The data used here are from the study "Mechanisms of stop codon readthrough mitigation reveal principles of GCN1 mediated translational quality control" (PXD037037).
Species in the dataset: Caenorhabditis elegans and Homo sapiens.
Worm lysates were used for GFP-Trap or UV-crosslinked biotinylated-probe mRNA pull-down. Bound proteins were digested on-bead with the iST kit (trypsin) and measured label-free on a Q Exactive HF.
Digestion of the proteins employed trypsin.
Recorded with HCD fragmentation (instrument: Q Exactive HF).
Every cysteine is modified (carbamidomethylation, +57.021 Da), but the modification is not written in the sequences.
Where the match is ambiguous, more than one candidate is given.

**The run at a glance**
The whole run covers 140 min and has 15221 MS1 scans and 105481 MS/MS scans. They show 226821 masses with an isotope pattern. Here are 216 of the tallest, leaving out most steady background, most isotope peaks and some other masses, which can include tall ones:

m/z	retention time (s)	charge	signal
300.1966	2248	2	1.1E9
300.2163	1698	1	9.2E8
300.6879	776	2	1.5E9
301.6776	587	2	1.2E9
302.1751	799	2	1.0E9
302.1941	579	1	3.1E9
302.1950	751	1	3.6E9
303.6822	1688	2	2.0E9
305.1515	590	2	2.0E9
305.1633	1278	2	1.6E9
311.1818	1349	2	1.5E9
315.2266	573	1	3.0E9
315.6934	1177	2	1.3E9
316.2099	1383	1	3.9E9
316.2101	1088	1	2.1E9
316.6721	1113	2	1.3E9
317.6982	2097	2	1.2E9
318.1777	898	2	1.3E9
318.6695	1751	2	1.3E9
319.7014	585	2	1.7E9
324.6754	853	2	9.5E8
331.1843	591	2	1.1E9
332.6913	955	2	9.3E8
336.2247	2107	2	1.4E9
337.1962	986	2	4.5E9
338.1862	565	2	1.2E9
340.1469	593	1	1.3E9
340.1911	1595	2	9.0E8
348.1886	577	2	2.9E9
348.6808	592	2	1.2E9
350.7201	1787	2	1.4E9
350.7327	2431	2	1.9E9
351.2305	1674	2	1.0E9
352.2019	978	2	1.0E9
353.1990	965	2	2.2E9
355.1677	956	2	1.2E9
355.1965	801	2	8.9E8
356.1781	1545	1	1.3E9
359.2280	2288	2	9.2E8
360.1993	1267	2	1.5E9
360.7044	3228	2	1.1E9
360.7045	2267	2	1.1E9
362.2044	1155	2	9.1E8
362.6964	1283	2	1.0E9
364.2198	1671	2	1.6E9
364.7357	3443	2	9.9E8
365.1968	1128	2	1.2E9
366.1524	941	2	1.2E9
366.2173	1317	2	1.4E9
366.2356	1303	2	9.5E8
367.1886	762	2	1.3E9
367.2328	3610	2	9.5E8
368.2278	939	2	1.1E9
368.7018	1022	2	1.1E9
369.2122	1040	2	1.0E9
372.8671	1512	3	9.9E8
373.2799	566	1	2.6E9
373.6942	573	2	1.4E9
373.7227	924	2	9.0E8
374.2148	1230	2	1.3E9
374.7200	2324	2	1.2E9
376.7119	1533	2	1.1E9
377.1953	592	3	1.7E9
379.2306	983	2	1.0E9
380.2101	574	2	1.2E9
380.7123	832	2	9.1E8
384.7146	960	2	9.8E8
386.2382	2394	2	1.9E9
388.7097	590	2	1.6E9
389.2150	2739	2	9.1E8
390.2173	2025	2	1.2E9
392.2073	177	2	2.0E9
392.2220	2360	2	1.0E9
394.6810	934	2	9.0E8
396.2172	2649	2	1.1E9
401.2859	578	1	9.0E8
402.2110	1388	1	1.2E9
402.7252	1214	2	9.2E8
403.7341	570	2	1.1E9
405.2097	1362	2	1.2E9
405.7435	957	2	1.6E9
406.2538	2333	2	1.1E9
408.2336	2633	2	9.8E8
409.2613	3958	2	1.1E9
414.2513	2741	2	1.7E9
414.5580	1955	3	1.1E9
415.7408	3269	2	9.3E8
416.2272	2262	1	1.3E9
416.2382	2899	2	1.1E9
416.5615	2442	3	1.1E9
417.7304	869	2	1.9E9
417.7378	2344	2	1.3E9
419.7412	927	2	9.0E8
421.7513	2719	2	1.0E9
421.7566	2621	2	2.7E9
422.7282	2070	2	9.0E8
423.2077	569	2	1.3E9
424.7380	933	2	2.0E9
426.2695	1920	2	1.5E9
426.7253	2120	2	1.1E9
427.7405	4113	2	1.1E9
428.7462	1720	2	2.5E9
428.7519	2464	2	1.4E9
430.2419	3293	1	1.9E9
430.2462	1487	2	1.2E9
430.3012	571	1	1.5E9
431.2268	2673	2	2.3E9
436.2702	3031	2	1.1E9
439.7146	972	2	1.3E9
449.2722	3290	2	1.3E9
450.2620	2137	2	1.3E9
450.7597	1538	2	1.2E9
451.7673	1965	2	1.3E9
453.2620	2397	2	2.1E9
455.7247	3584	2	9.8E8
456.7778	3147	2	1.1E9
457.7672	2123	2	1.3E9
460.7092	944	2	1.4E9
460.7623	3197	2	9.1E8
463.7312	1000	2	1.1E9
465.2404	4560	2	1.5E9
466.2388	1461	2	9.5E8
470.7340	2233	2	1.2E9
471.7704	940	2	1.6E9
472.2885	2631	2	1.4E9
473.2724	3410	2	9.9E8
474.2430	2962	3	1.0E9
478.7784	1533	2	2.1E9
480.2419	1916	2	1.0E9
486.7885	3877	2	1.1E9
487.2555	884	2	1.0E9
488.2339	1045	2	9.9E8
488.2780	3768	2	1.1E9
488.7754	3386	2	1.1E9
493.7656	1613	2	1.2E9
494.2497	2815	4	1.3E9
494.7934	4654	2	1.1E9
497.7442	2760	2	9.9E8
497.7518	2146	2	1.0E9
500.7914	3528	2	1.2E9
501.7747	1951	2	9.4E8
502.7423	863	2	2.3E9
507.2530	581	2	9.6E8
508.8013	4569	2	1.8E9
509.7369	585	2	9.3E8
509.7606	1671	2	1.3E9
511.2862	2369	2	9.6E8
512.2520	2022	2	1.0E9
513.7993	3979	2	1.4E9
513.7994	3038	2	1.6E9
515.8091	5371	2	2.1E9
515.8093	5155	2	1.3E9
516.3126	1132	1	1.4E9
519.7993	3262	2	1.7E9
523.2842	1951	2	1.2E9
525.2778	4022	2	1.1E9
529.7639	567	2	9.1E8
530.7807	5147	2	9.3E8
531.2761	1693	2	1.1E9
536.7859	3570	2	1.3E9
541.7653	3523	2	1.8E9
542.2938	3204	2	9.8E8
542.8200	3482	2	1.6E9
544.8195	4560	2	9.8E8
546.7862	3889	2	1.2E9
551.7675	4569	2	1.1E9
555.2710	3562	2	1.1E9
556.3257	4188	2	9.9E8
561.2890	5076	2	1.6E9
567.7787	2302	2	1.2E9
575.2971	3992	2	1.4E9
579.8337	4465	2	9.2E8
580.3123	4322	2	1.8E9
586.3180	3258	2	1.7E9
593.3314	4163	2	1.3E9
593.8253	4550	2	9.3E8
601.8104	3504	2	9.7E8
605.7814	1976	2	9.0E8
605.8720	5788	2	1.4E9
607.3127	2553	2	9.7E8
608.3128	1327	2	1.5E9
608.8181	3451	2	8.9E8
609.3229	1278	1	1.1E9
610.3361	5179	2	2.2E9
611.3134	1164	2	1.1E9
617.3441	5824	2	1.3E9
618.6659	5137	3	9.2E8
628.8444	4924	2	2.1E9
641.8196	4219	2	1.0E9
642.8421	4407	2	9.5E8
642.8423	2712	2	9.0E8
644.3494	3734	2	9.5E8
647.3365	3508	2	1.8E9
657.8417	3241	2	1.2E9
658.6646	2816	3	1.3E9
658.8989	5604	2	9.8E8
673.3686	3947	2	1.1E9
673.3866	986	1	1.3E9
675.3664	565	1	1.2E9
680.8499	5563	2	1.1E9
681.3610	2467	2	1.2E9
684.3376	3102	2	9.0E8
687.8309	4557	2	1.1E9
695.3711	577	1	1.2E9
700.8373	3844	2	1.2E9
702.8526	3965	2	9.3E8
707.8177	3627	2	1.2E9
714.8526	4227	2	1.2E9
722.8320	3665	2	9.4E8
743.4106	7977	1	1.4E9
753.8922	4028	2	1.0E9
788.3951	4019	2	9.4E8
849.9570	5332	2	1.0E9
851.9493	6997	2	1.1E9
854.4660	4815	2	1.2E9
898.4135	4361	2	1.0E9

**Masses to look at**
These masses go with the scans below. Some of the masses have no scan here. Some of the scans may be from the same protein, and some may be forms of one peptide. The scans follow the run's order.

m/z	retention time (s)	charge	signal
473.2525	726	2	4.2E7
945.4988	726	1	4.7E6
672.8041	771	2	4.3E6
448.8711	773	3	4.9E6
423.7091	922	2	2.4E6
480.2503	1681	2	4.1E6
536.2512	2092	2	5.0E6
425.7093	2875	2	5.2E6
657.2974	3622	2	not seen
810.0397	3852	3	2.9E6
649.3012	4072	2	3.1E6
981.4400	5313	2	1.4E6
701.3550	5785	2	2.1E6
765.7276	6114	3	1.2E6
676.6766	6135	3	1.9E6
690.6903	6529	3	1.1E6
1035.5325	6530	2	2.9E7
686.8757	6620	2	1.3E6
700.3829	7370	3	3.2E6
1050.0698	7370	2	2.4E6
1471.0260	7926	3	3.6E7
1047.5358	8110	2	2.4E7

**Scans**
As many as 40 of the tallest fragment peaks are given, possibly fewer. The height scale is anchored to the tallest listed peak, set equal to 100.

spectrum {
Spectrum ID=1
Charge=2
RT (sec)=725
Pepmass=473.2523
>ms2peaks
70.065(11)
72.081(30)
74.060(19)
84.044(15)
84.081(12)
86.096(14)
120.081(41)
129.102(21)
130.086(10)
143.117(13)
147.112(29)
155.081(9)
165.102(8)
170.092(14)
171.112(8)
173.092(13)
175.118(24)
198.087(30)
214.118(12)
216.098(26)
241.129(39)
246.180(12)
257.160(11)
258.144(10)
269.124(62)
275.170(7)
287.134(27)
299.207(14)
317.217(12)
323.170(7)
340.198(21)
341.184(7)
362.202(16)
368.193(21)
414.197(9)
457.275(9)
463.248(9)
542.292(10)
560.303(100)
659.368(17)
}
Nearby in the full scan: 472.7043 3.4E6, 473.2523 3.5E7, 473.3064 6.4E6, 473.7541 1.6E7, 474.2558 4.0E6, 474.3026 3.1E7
Possible peptides:
1. GGTAVPTSQK: 0.99
Protein: Mitochondrial import inner membrane translocase subunit Tim21 (TIMM21, Q9BVV7, Homo sapiens)
Peak annotations:
m/z 147.112: y1
m/z 275.170: y2
m/z 362.202: y3
m/z 463.248: y4
m/z 560.303: y5
m/z 659.368: y6
m/z 216.098: b3
m/z 287.134: b4
m/z 129.102: y1-H2O
m/z 130.086: y1-NH3
m/z 257.160: y2-H2O
m/z 258.144: y2-NH3
m/z 542.292: y5-H2O
m/z 198.087: b3-H2O
m/z 269.124: b4-H2O
m/z 368.193: b5-H2O
m/z 143.117: internal AV-CO
m/z 155.081: internal TA-H2O
m/z 171.112: internal AV
m/z 173.092: internal TA
m/z 414.197: internal PTSQ
m/z 70.065: immonium P
m/z 72.081: immonium V
m/z 74.060: immonium T
m/z 84.044: immonium Q-NH3
m/z 84.081: immonium K-NH3

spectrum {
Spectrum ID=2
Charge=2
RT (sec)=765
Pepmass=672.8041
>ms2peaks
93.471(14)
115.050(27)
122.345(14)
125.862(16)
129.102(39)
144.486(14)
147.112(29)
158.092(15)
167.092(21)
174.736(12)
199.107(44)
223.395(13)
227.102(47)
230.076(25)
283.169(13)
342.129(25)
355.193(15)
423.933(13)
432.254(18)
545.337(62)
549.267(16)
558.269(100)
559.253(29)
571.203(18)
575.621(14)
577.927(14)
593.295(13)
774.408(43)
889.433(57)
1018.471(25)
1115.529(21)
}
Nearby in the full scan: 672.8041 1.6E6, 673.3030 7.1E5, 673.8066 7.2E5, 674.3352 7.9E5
Possible peptides:
1. GGDPEDNDIREK: 0.99
Protein: Mannosyl-oligosaccharide 1,2-alpha-mannosidase IB (MAN1A2, O60476, Homo sapiens)
Peak annotations:
m/z 147.112: y1
m/z 432.254: y3
m/z 545.337: y4
m/z 774.408: y6
m/z 889.433: y7
m/z 1018.471: y8
m/z 1115.529: y9
m/z 558.269: y9²⁺
m/z 115.050: b2
m/z 230.076: b3
m/z 571.203: b6
m/z 129.102: y1-H2O
m/z 549.267: y9-H2O²⁺
m/z 199.107: internal PE-CO
m/z 227.102: internal PE
m/z 342.129: internal DPE

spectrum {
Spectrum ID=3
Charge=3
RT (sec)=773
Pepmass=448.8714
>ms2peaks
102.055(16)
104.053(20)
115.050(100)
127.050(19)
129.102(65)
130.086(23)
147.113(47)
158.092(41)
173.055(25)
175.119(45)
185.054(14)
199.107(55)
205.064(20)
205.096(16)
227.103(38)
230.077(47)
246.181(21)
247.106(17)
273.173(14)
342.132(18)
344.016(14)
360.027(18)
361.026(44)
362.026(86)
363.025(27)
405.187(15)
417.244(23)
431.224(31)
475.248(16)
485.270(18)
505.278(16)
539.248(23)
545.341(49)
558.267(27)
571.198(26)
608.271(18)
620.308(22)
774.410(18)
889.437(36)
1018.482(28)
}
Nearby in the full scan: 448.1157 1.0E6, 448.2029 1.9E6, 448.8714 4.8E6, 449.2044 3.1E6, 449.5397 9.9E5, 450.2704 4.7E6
The same neutral mass as scan 2, in a different charge state and at about the same time. Shared peaks include scan 2's b3, b6, y1, y4, y6, y7, y8 and y9²⁺.
Possible peptides:
1. GGDPEDNDIREK: 0.99
Protein: Mannosyl-oligosaccharide 1,2-alpha-mannosidase IB (MAN1A2, O60476, Homo sapiens)
Peak annotations:
m/z 147.113: y1
m/z 545.341: y4
m/z 273.173: y4²⁺
m/z 774.410: y6
m/z 889.437: y7
m/z 1018.482: y8
m/z 558.267: y9²⁺
m/z 115.050: b2
m/z 230.077: b3
m/z 571.198: b6
m/z 129.102: y1-H2O
m/z 130.086: y1-NH3
m/z 342.132: internal DPE
m/z 102.055: immonium E

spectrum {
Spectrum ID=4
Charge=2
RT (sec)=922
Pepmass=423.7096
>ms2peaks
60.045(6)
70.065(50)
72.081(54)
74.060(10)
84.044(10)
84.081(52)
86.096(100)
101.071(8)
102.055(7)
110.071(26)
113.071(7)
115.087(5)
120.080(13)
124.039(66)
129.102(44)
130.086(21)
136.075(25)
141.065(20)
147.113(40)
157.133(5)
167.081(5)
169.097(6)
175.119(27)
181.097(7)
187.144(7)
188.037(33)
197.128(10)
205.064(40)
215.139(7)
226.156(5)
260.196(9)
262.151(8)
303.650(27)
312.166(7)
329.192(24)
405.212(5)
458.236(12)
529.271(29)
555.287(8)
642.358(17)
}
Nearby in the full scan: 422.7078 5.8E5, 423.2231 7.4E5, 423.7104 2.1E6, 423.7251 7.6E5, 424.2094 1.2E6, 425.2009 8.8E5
Possible peptides:
1. GM(+15.99)IAEGPR: 0.99
Protein: Ubiquitin carboxyl-terminal hydrolase 42 (USP42, Q9H9J4, Homo sapiens)
Peak annotations:
m/z 175.119: y1
m/z 329.192: y3
m/z 458.236: y4
m/z 529.271: y5
m/z 642.358: y6
m/z 205.064: b2
m/z 312.166: y3-NH3
m/z 141.065: b2-CH4SO
m/z 70.065: immonium P
m/z 84.044: immonium E-H2O
m/z 86.096: immonium L/I
m/z 102.055: immonium E

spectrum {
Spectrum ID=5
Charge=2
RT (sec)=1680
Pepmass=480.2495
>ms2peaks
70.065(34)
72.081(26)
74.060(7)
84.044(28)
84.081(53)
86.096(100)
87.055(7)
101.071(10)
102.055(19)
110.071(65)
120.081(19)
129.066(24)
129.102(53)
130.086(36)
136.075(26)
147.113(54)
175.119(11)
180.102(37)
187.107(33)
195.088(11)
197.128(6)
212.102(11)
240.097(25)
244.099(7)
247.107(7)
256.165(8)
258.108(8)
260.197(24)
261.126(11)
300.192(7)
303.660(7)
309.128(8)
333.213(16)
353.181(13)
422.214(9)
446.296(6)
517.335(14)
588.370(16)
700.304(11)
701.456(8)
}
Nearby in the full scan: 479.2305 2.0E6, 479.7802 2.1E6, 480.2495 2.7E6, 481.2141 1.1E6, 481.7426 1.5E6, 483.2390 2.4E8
Possible peptides:
1. HGNLYDLK: 0.98
Protein: Cation-independent mannose-6-phosphate receptor (IGF2R, P11717, Homo sapiens)
Peak annotations:
m/z 147.113: y1
m/z 260.197: y2
m/z 195.088: b2
m/z 309.128: b3
m/z 422.214: b4
m/z 700.304: b6
m/z 129.102: y1-H2O
m/z 130.086: y1-NH3
m/z 84.081: immonium K-NH3
m/z 86.096: immonium L/I
m/z 87.055: immonium N
m/z 110.071: immonium H
m/z 136.075: immonium Y

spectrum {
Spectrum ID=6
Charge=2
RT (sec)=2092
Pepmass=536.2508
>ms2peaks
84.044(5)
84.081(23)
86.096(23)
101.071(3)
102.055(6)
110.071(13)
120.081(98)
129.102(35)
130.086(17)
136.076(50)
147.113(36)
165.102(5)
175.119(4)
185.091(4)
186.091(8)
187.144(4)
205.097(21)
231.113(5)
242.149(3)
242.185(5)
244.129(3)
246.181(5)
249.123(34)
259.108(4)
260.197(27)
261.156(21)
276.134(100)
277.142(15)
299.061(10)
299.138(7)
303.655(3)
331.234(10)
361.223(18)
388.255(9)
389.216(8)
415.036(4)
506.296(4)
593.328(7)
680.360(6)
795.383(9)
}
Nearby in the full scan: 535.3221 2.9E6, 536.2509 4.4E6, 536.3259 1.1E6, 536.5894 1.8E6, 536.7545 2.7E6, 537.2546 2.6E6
Possible peptides:
1. FEDSPSYVK: 0.85
Protein: SWI/SNF-related matrix-associated actin-dependent regulator of chromatin subfamily A member 5 (SMARCA5, O60264, Homo sapiens)
Peak annotations:
m/z 147.113: y1
m/z 246.181: y2
m/z 593.328: y5
m/z 680.360: y6
m/z 795.383: y7
m/z 129.102: y1-H2O
m/z 130.086: y1-NH3
m/z 259.108: b2-H2O
m/z 249.123: a2
m/z 84.044: immonium E-H2O
m/z 84.081: immonium K-NH3
m/z 102.055: immonium E
m/z 120.081: immonium F
m/z 136.076: immonium Y

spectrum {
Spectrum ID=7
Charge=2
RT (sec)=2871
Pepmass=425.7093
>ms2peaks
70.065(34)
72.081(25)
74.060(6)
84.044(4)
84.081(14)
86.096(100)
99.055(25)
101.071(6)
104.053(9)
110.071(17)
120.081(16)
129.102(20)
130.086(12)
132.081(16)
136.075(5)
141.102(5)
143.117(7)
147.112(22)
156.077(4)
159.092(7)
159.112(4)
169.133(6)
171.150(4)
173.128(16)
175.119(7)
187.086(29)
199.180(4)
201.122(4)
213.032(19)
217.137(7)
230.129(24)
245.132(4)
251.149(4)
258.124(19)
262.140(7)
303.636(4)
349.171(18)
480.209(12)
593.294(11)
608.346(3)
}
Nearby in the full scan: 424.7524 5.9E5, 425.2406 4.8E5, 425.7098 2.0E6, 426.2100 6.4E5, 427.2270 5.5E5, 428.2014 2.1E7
Possible peptides:
1. AWLMSDK: 0.99
Protein: Mannosyl-oligosaccharide 1,2-alpha-mannosidase IB (MAN1A2, O60476, Homo sapiens) (or a close relative)
Peak annotations:
m/z 147.112: y1
m/z 262.140: y2
m/z 349.171: y3
m/z 480.209: y4
m/z 593.294: y5
m/z 258.124: b2
m/z 129.102: y1-H2O
m/z 130.086: y1-NH3
m/z 230.129: a2
m/z 217.137: internal LM-CO
m/z 245.132: internal LM
m/z 84.081: immonium K-NH3
m/z 86.096: immonium L/I
m/z 104.053: immonium M
m/z 159.092: immonium W

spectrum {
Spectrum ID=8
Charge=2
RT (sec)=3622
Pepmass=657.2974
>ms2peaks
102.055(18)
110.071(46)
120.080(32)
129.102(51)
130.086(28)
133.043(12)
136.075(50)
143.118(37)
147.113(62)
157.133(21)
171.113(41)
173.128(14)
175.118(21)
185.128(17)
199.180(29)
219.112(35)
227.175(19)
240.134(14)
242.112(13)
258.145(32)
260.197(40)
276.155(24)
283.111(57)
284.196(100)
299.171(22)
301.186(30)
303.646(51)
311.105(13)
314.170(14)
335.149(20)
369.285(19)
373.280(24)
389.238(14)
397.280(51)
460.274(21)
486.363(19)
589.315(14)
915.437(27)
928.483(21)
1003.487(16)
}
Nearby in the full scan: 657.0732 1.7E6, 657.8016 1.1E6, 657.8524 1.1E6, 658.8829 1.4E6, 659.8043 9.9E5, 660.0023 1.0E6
Possible peptides:
1. M(+15.99)YDDAIEAIEK: 0.99
Protein: Mannosyl-oligosaccharide 1,2-alpha-mannosidase IB (MAN1A2, O60476, Homo sapiens)
Peak annotations:
m/z 147.113: y1
m/z 276.155: y2
m/z 389.238: y3
m/z 460.274: y4
m/z 589.315: y5
m/z 1003.487: y9
m/z 311.105: b2
m/z 129.102: y1-H2O
m/z 130.086: y1-NH3
m/z 258.145: y2-H2O
m/z 283.111: a2
m/z 314.170: internal AIE
m/z 102.055: immonium E
m/z 136.075: immonium Y

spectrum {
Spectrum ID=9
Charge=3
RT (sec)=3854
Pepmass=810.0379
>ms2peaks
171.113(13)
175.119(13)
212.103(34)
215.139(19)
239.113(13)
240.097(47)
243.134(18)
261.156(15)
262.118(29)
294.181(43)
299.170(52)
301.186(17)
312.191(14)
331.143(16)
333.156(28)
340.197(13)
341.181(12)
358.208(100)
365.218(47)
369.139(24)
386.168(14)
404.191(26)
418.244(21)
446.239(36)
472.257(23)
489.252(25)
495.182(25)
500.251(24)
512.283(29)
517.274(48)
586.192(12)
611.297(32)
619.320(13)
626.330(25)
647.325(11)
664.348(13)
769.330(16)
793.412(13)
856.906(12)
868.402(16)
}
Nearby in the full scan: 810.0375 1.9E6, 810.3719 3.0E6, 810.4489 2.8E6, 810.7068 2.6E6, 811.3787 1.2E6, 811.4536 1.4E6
Possible peptides:
1. QQECGIAVLEQM(+15.99)ENHGVMPNK: 0.90
Protein: Evolutionarily conserved signaling intermediate in Toll pathway, mitochondrial (ECSIT, Q9BQ95, Homo sapiens)
Peak annotations:
m/z 261.156: y2
m/z 358.208: y3
m/z 489.252: y4
m/z 856.906: y15²⁺
m/z 386.168: b3
m/z 340.197: y3-H2O
m/z 341.181: y3-NH3
m/z 239.113: b2-H2O
m/z 240.097: b2-NH3
m/z 369.139: b3-NH3
m/z 586.192: b5-NH3
m/z 769.330: b7-H2O
m/z 868.402: b8-H2O
m/z 331.143: internal CGI

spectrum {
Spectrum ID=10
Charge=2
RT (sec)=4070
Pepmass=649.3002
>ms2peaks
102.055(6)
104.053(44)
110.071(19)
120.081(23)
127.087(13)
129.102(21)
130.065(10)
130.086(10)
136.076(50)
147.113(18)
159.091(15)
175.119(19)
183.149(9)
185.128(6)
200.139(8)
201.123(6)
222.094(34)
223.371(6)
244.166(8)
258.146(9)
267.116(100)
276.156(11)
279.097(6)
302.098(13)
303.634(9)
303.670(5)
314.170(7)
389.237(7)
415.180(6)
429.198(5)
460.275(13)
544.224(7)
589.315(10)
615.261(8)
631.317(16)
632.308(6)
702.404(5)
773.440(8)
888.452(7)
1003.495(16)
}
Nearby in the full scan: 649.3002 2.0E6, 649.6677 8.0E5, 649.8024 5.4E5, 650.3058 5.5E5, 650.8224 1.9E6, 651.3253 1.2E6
Against scan 8, the neutral mass is about 15.99 Da lighter. The peaks in common include scan 8's y1, y2, y3, y4, y5 and y9.
Possible peptides:
1. MYDDAIEAIEK: 0.99
Protein: Mannosyl-oligosaccharide 1,2-alpha-mannosidase IB (MAN1A2, O60476, Homo sapiens)
Peak annotations:
m/z 147.113: y1
m/z 276.156: y2
m/z 389.237: y3
m/z 460.275: y4
m/z 589.315: y5
m/z 702.404: y6
m/z 773.440: y7
m/z 1003.495: y9
m/z 129.102: y1-H2O
m/z 130.086: y1-NH3
m/z 258.146: y2-H2O
m/z 267.116: a2
m/z 185.128: internal AI
m/z 279.097: internal YD
m/z 302.098: internal DDA
m/z 314.170: internal AIE
m/z 415.180: internal DDAI
m/z 429.198: internal DAIE
m/z 102.055: immonium E
m/z 104.053: immonium M
m/z 136.076: immonium Y

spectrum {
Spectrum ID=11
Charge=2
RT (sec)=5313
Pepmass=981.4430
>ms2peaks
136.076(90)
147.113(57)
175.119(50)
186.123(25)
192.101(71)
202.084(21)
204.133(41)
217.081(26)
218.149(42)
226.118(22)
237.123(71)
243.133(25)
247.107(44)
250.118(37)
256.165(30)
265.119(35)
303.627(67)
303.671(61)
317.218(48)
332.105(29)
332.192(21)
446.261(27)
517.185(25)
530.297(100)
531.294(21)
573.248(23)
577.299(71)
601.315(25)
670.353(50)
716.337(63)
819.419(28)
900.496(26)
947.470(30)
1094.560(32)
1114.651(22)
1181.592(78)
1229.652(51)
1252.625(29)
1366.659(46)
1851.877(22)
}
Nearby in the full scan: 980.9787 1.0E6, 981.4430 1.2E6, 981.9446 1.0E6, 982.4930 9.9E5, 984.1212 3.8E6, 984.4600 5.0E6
Possible peptides:
1. YTSEDNASFQEIMEVAK: 0.99
Protein: Splicing factor ESS-2 homolog (ESS2, Q96DF8, Homo sapiens)
Peak annotations:
m/z 147.113: y1
m/z 218.149: y2
m/z 317.218: y3
m/z 446.261: y4
m/z 577.299: y5
m/z 819.419: y7
m/z 947.470: y8
m/z 1094.560: y9
m/z 1181.592: y10
m/z 1252.625: y11
m/z 1366.659: y12
m/z 265.119: b2
m/z 247.107: b2-H2O
m/z 237.123: a2
m/z 217.081: internal SE
m/z 243.133: internal EI
m/z 136.076: immonium Y

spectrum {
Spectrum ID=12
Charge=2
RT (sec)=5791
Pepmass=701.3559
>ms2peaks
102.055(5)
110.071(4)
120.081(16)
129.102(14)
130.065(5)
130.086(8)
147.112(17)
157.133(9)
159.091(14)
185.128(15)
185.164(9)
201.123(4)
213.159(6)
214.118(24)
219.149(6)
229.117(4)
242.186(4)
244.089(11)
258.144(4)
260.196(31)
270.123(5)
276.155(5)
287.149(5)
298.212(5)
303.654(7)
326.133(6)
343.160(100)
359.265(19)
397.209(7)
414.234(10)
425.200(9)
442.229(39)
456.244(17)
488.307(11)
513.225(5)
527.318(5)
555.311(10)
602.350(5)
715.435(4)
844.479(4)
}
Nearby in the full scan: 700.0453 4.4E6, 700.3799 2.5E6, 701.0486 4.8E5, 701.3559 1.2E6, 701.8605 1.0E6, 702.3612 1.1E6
Possible peptides:
1. QWGWEAALAIEK: 0.90
Protein: Mannosyl-oligosaccharide 1,2-alpha-mannosidase IB (MAN1A2, O60476, Homo sapiens)
Peak annotations:
m/z 147.112: y1
m/z 276.155: y2
m/z 715.435: y7
m/z 844.479: y8
m/z 129.102: y1-H2O
m/z 130.086: y1-NH3
m/z 258.144: y2-H2O
m/z 414.234: y8-NH3²⁺
m/z 287.149: a2
m/z 102.055: immonium E
m/z 159.091: immonium W

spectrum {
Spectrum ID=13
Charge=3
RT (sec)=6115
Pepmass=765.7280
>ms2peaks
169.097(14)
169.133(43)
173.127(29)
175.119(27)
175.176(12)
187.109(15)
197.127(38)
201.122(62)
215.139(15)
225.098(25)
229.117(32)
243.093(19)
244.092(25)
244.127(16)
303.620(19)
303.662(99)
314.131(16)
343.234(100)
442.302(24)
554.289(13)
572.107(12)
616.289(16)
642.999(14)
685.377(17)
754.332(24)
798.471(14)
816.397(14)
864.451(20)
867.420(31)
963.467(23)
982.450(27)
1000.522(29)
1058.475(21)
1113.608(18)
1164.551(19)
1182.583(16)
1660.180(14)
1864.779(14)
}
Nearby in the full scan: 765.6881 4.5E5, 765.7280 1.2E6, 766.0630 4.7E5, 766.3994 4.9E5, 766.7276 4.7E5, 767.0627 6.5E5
Possible peptides:
1. DKLD(-18.01)GNELDLSLSDLNEVPVK: 0.65
2. DKLDGNE(-18.01)LDLSLSDLNEVPVK: 0.10
3. D(-18.01)KLDGNELDLSLSDLNEVPVK: 0.05
Protein: Leucine-rich repeat-containing protein 59 (LRRC59, Q96AG4, Homo sapiens)
Peak annotations under the best match:
m/z 343.234: y3
m/z 442.302: y4
m/z 685.377: y6
m/z 798.471: y7
m/z 1000.522: y9
m/z 1113.608: y10
m/z 244.127: b2
m/z 754.332: b7
m/z 867.420: b8
m/z 982.450: b9
m/z 1182.583: b11
m/z 1164.551: b11-H2O

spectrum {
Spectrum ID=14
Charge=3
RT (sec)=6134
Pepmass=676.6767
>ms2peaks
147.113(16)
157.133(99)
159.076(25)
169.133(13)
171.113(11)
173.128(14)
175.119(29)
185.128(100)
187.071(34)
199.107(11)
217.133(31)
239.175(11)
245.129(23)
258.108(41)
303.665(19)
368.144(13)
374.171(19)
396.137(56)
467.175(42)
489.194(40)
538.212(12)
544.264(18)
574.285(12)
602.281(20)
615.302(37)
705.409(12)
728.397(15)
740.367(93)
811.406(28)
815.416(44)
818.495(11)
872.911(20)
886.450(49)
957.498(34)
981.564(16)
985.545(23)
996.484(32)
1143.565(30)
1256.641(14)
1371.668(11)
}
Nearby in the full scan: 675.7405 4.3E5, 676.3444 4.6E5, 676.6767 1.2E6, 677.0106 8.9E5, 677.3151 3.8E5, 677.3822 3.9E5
Possible peptides:
1. ALVPFEDLFGQAPGGERD(-18.01)K: 0.70
2. ALVPFEDLFGQAPGGE(-18.01)RDK: 0.10
Protein: Evolutionarily conserved signaling intermediate in Toll pathway, mitochondrial (ECSIT, Q9BQ95, Homo sapiens)
Peak annotations under the best match:
m/z 147.113: y1
m/z 740.367: y7
m/z 811.406: y8
m/z 996.484: y10
m/z 1143.565: y11
m/z 1256.641: y12
m/z 1371.668: y13
m/z 872.911: y16²⁺
m/z 615.302: y17³⁺
m/z 185.128: b2
m/z 157.133: a2
m/z 374.171: internal PFE
m/z 489.194: internal PFED
m/z 602.281: internal PFEDL

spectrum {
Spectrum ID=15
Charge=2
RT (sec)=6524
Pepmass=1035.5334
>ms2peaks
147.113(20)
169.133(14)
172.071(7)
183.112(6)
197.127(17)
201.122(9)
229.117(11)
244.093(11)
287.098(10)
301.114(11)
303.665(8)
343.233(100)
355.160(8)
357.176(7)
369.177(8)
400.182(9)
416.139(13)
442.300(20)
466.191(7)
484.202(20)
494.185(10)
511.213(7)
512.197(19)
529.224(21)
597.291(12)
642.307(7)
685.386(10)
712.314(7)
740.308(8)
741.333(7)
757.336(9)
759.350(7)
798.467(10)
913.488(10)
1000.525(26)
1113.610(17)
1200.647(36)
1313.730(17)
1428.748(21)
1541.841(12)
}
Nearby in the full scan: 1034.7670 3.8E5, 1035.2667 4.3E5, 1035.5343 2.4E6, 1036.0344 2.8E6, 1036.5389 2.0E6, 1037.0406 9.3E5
Possible peptides:
1. LDGNELDLSLSDLNEVPVK: 0.99
Protein: Leucine-rich repeat-containing protein 59 (LRRC59, Q96AG4, Homo sapiens)
Peak annotations:
m/z 147.113: y1
m/z 343.233: y3
m/z 442.300: y4
m/z 685.386: y6
m/z 798.467: y7
m/z 913.488: y8
m/z 1000.525: y9
m/z 1113.610: y10
m/z 1200.647: y11
m/z 1313.730: y12
m/z 1428.748: y13
m/z 1541.841: y14
m/z 229.117: b2
m/z 400.182: b4
m/z 529.224: b5
m/z 642.307: b6
m/z 757.336: b7
m/z 511.213: b5-H2O
m/z 512.197: b5-NH3
m/z 740.308: b7-NH3
m/z 201.122: a2
m/z 169.133: internal VP-CO
m/z 172.071: internal GN
m/z 197.127: internal VP
m/z 244.093: internal NE
m/z 287.098: internal DGN
m/z 301.114: internal GNE
m/z 357.176: internal NEL
m/z 416.139: internal DGNE

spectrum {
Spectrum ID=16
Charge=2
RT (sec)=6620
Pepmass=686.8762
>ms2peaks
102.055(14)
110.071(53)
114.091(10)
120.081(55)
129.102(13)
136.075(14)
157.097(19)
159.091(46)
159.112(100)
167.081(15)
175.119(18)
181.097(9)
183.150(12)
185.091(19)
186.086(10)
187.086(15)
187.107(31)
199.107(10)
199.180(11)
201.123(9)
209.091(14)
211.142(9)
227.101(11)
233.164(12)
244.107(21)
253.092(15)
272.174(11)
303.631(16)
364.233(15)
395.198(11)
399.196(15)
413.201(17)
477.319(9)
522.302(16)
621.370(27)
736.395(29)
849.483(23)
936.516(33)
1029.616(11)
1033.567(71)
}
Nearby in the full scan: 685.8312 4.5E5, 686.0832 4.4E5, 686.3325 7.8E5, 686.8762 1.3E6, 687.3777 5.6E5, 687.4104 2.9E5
Possible peptides:
1. EPLPSLDVFLSR: 0.99
Protein: Splicing factor ESS-2 homolog (ESS2, Q96DF8, Homo sapiens)
Peak annotations:
m/z 175.119: y1
m/z 522.302: y4
m/z 621.370: y5
m/z 736.395: y6
m/z 849.483: y7
m/z 936.516: y8
m/z 1033.567: y9
m/z 227.101: b2
m/z 209.091: b2-H2O
m/z 102.055: a1
m/z 199.107: a2
m/z 413.201: internal PSLD
m/z 120.081: immonium F

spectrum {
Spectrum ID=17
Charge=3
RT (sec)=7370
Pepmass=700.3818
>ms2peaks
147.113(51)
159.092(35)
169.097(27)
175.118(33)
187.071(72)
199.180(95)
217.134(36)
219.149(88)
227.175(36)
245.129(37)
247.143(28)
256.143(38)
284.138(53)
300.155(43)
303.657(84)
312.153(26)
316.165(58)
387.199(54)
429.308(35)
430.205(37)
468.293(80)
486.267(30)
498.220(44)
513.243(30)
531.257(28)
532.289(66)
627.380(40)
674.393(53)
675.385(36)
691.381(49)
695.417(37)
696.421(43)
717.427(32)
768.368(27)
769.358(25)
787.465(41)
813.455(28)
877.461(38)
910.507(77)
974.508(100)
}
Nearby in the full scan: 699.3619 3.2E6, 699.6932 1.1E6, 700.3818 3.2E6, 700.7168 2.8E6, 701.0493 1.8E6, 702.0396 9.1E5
Possible peptides:
1. LLPAFNTPTGIPWAM(+15.99)VNLK: 0.90
Protein: Mannosyl-oligosaccharide 1,2-alpha-mannosidase IB (MAN1A2, O60476, Homo sapiens)
Peak annotations:
m/z 147.113: y1
m/z 691.381: y6
m/z 877.461: y7
m/z 974.508: y8
m/z 227.175: b2
m/z 627.380: y6-CH4SO
m/z 813.455: y7-CH4SO
m/z 910.507: y8-CH4SO
m/z 199.180: a2
m/z 300.155: internal TPT
m/z 316.165: internal PAF
m/z 430.205: internal PAFN
m/z 531.257: internal PAFNT
m/z 159.092: immonium W

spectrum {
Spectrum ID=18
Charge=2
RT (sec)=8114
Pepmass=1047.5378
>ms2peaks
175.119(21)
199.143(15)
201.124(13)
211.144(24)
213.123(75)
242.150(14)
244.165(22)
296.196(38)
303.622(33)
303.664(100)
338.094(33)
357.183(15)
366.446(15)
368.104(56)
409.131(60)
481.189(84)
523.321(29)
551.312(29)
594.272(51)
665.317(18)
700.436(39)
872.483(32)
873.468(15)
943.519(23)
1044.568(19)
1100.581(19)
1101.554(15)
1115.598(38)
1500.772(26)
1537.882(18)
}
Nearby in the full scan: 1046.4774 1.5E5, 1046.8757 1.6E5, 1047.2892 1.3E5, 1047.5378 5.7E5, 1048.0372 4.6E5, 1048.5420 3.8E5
Possible peptides: no reliable match

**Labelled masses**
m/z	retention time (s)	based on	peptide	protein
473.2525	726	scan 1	GGTAVPTSQK	TIMM21
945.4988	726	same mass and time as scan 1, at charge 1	GGTAVPTSQK	TIMM21
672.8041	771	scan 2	GGDPEDNDIREK	MAN1A2
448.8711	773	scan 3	GGDPEDNDIREK	MAN1A2
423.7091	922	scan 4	GM(+15.99)IAEGPR	USP42
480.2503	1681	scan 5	HGNLYDLK	IGF2R
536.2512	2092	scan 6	FEDSPSYVK	SMARCA5
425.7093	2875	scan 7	AWLMSDK	MAN1A2 (or a close relative)
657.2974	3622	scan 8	M(+15.99)YDDAIEAIEK	MAN1A2
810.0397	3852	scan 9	QQECGIAVLEQM(+15.99)ENHGVMPNK	ECSIT
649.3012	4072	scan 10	MYDDAIEAIEK	MAN1A2
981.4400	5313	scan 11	YTSEDNASFQEIMEVAK	ESS2
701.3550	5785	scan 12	QWGWEAALAIEK	MAN1A2
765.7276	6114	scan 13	DKLD(-18.01)GNELDLSLSDLNEVPVK (site uncertain)	LRRC59
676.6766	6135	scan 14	ALVPFEDLFGQAPGGERD(-18.01)K (site uncertain)	ECSIT
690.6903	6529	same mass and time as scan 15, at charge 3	LDGNELDLSLSDLNEVPVK	LRRC59
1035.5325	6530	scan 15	LDGNELDLSLSDLNEVPVK	LRRC59
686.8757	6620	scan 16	EPLPSLDVFLSR	ESS2
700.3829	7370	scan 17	LLPAFNTPTGIPWAM(+15.99)VNLK	MAN1A2
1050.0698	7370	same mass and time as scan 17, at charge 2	LLPAFNTPTGIPWAM(+15.99)VNLK	MAN1A2
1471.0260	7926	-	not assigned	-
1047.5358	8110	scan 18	not assigned	-

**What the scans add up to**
- Scans 2, 3, 7, 8, 10, 12 and 17: 5 peptides of Mannosyl-oligosaccharide 1,2-alpha-mannosidase IB (MAN1A2, O60476, Homo sapiens). These scans cover residues 169-180, 298-316, 408-414, 422-432 and 552-563 of its 641 residues. 1 of the peptides could also come from a close relative.
- Scans 9 and 14: 2 peptides of Evolutionarily conserved signaling intermediate in Toll pathway, mitochondrial (ECSIT, Q9BQ95, Homo sapiens). These scans cover residues 68-86 and 157-177 of its 431 residues.
- Scans 11 and 16: 2 peptides of Splicing factor ESS-2 homolog (ESS2, Q96DF8, Homo sapiens). These scans cover residues 143-171 of its 476 residues.
- Scans 13 and 15: 2 peptides of Leucine-rich repeat-containing protein 59 (LRRC59, Q96AG4, Homo sapiens). These scans cover residues 13-33 of its 307 residues.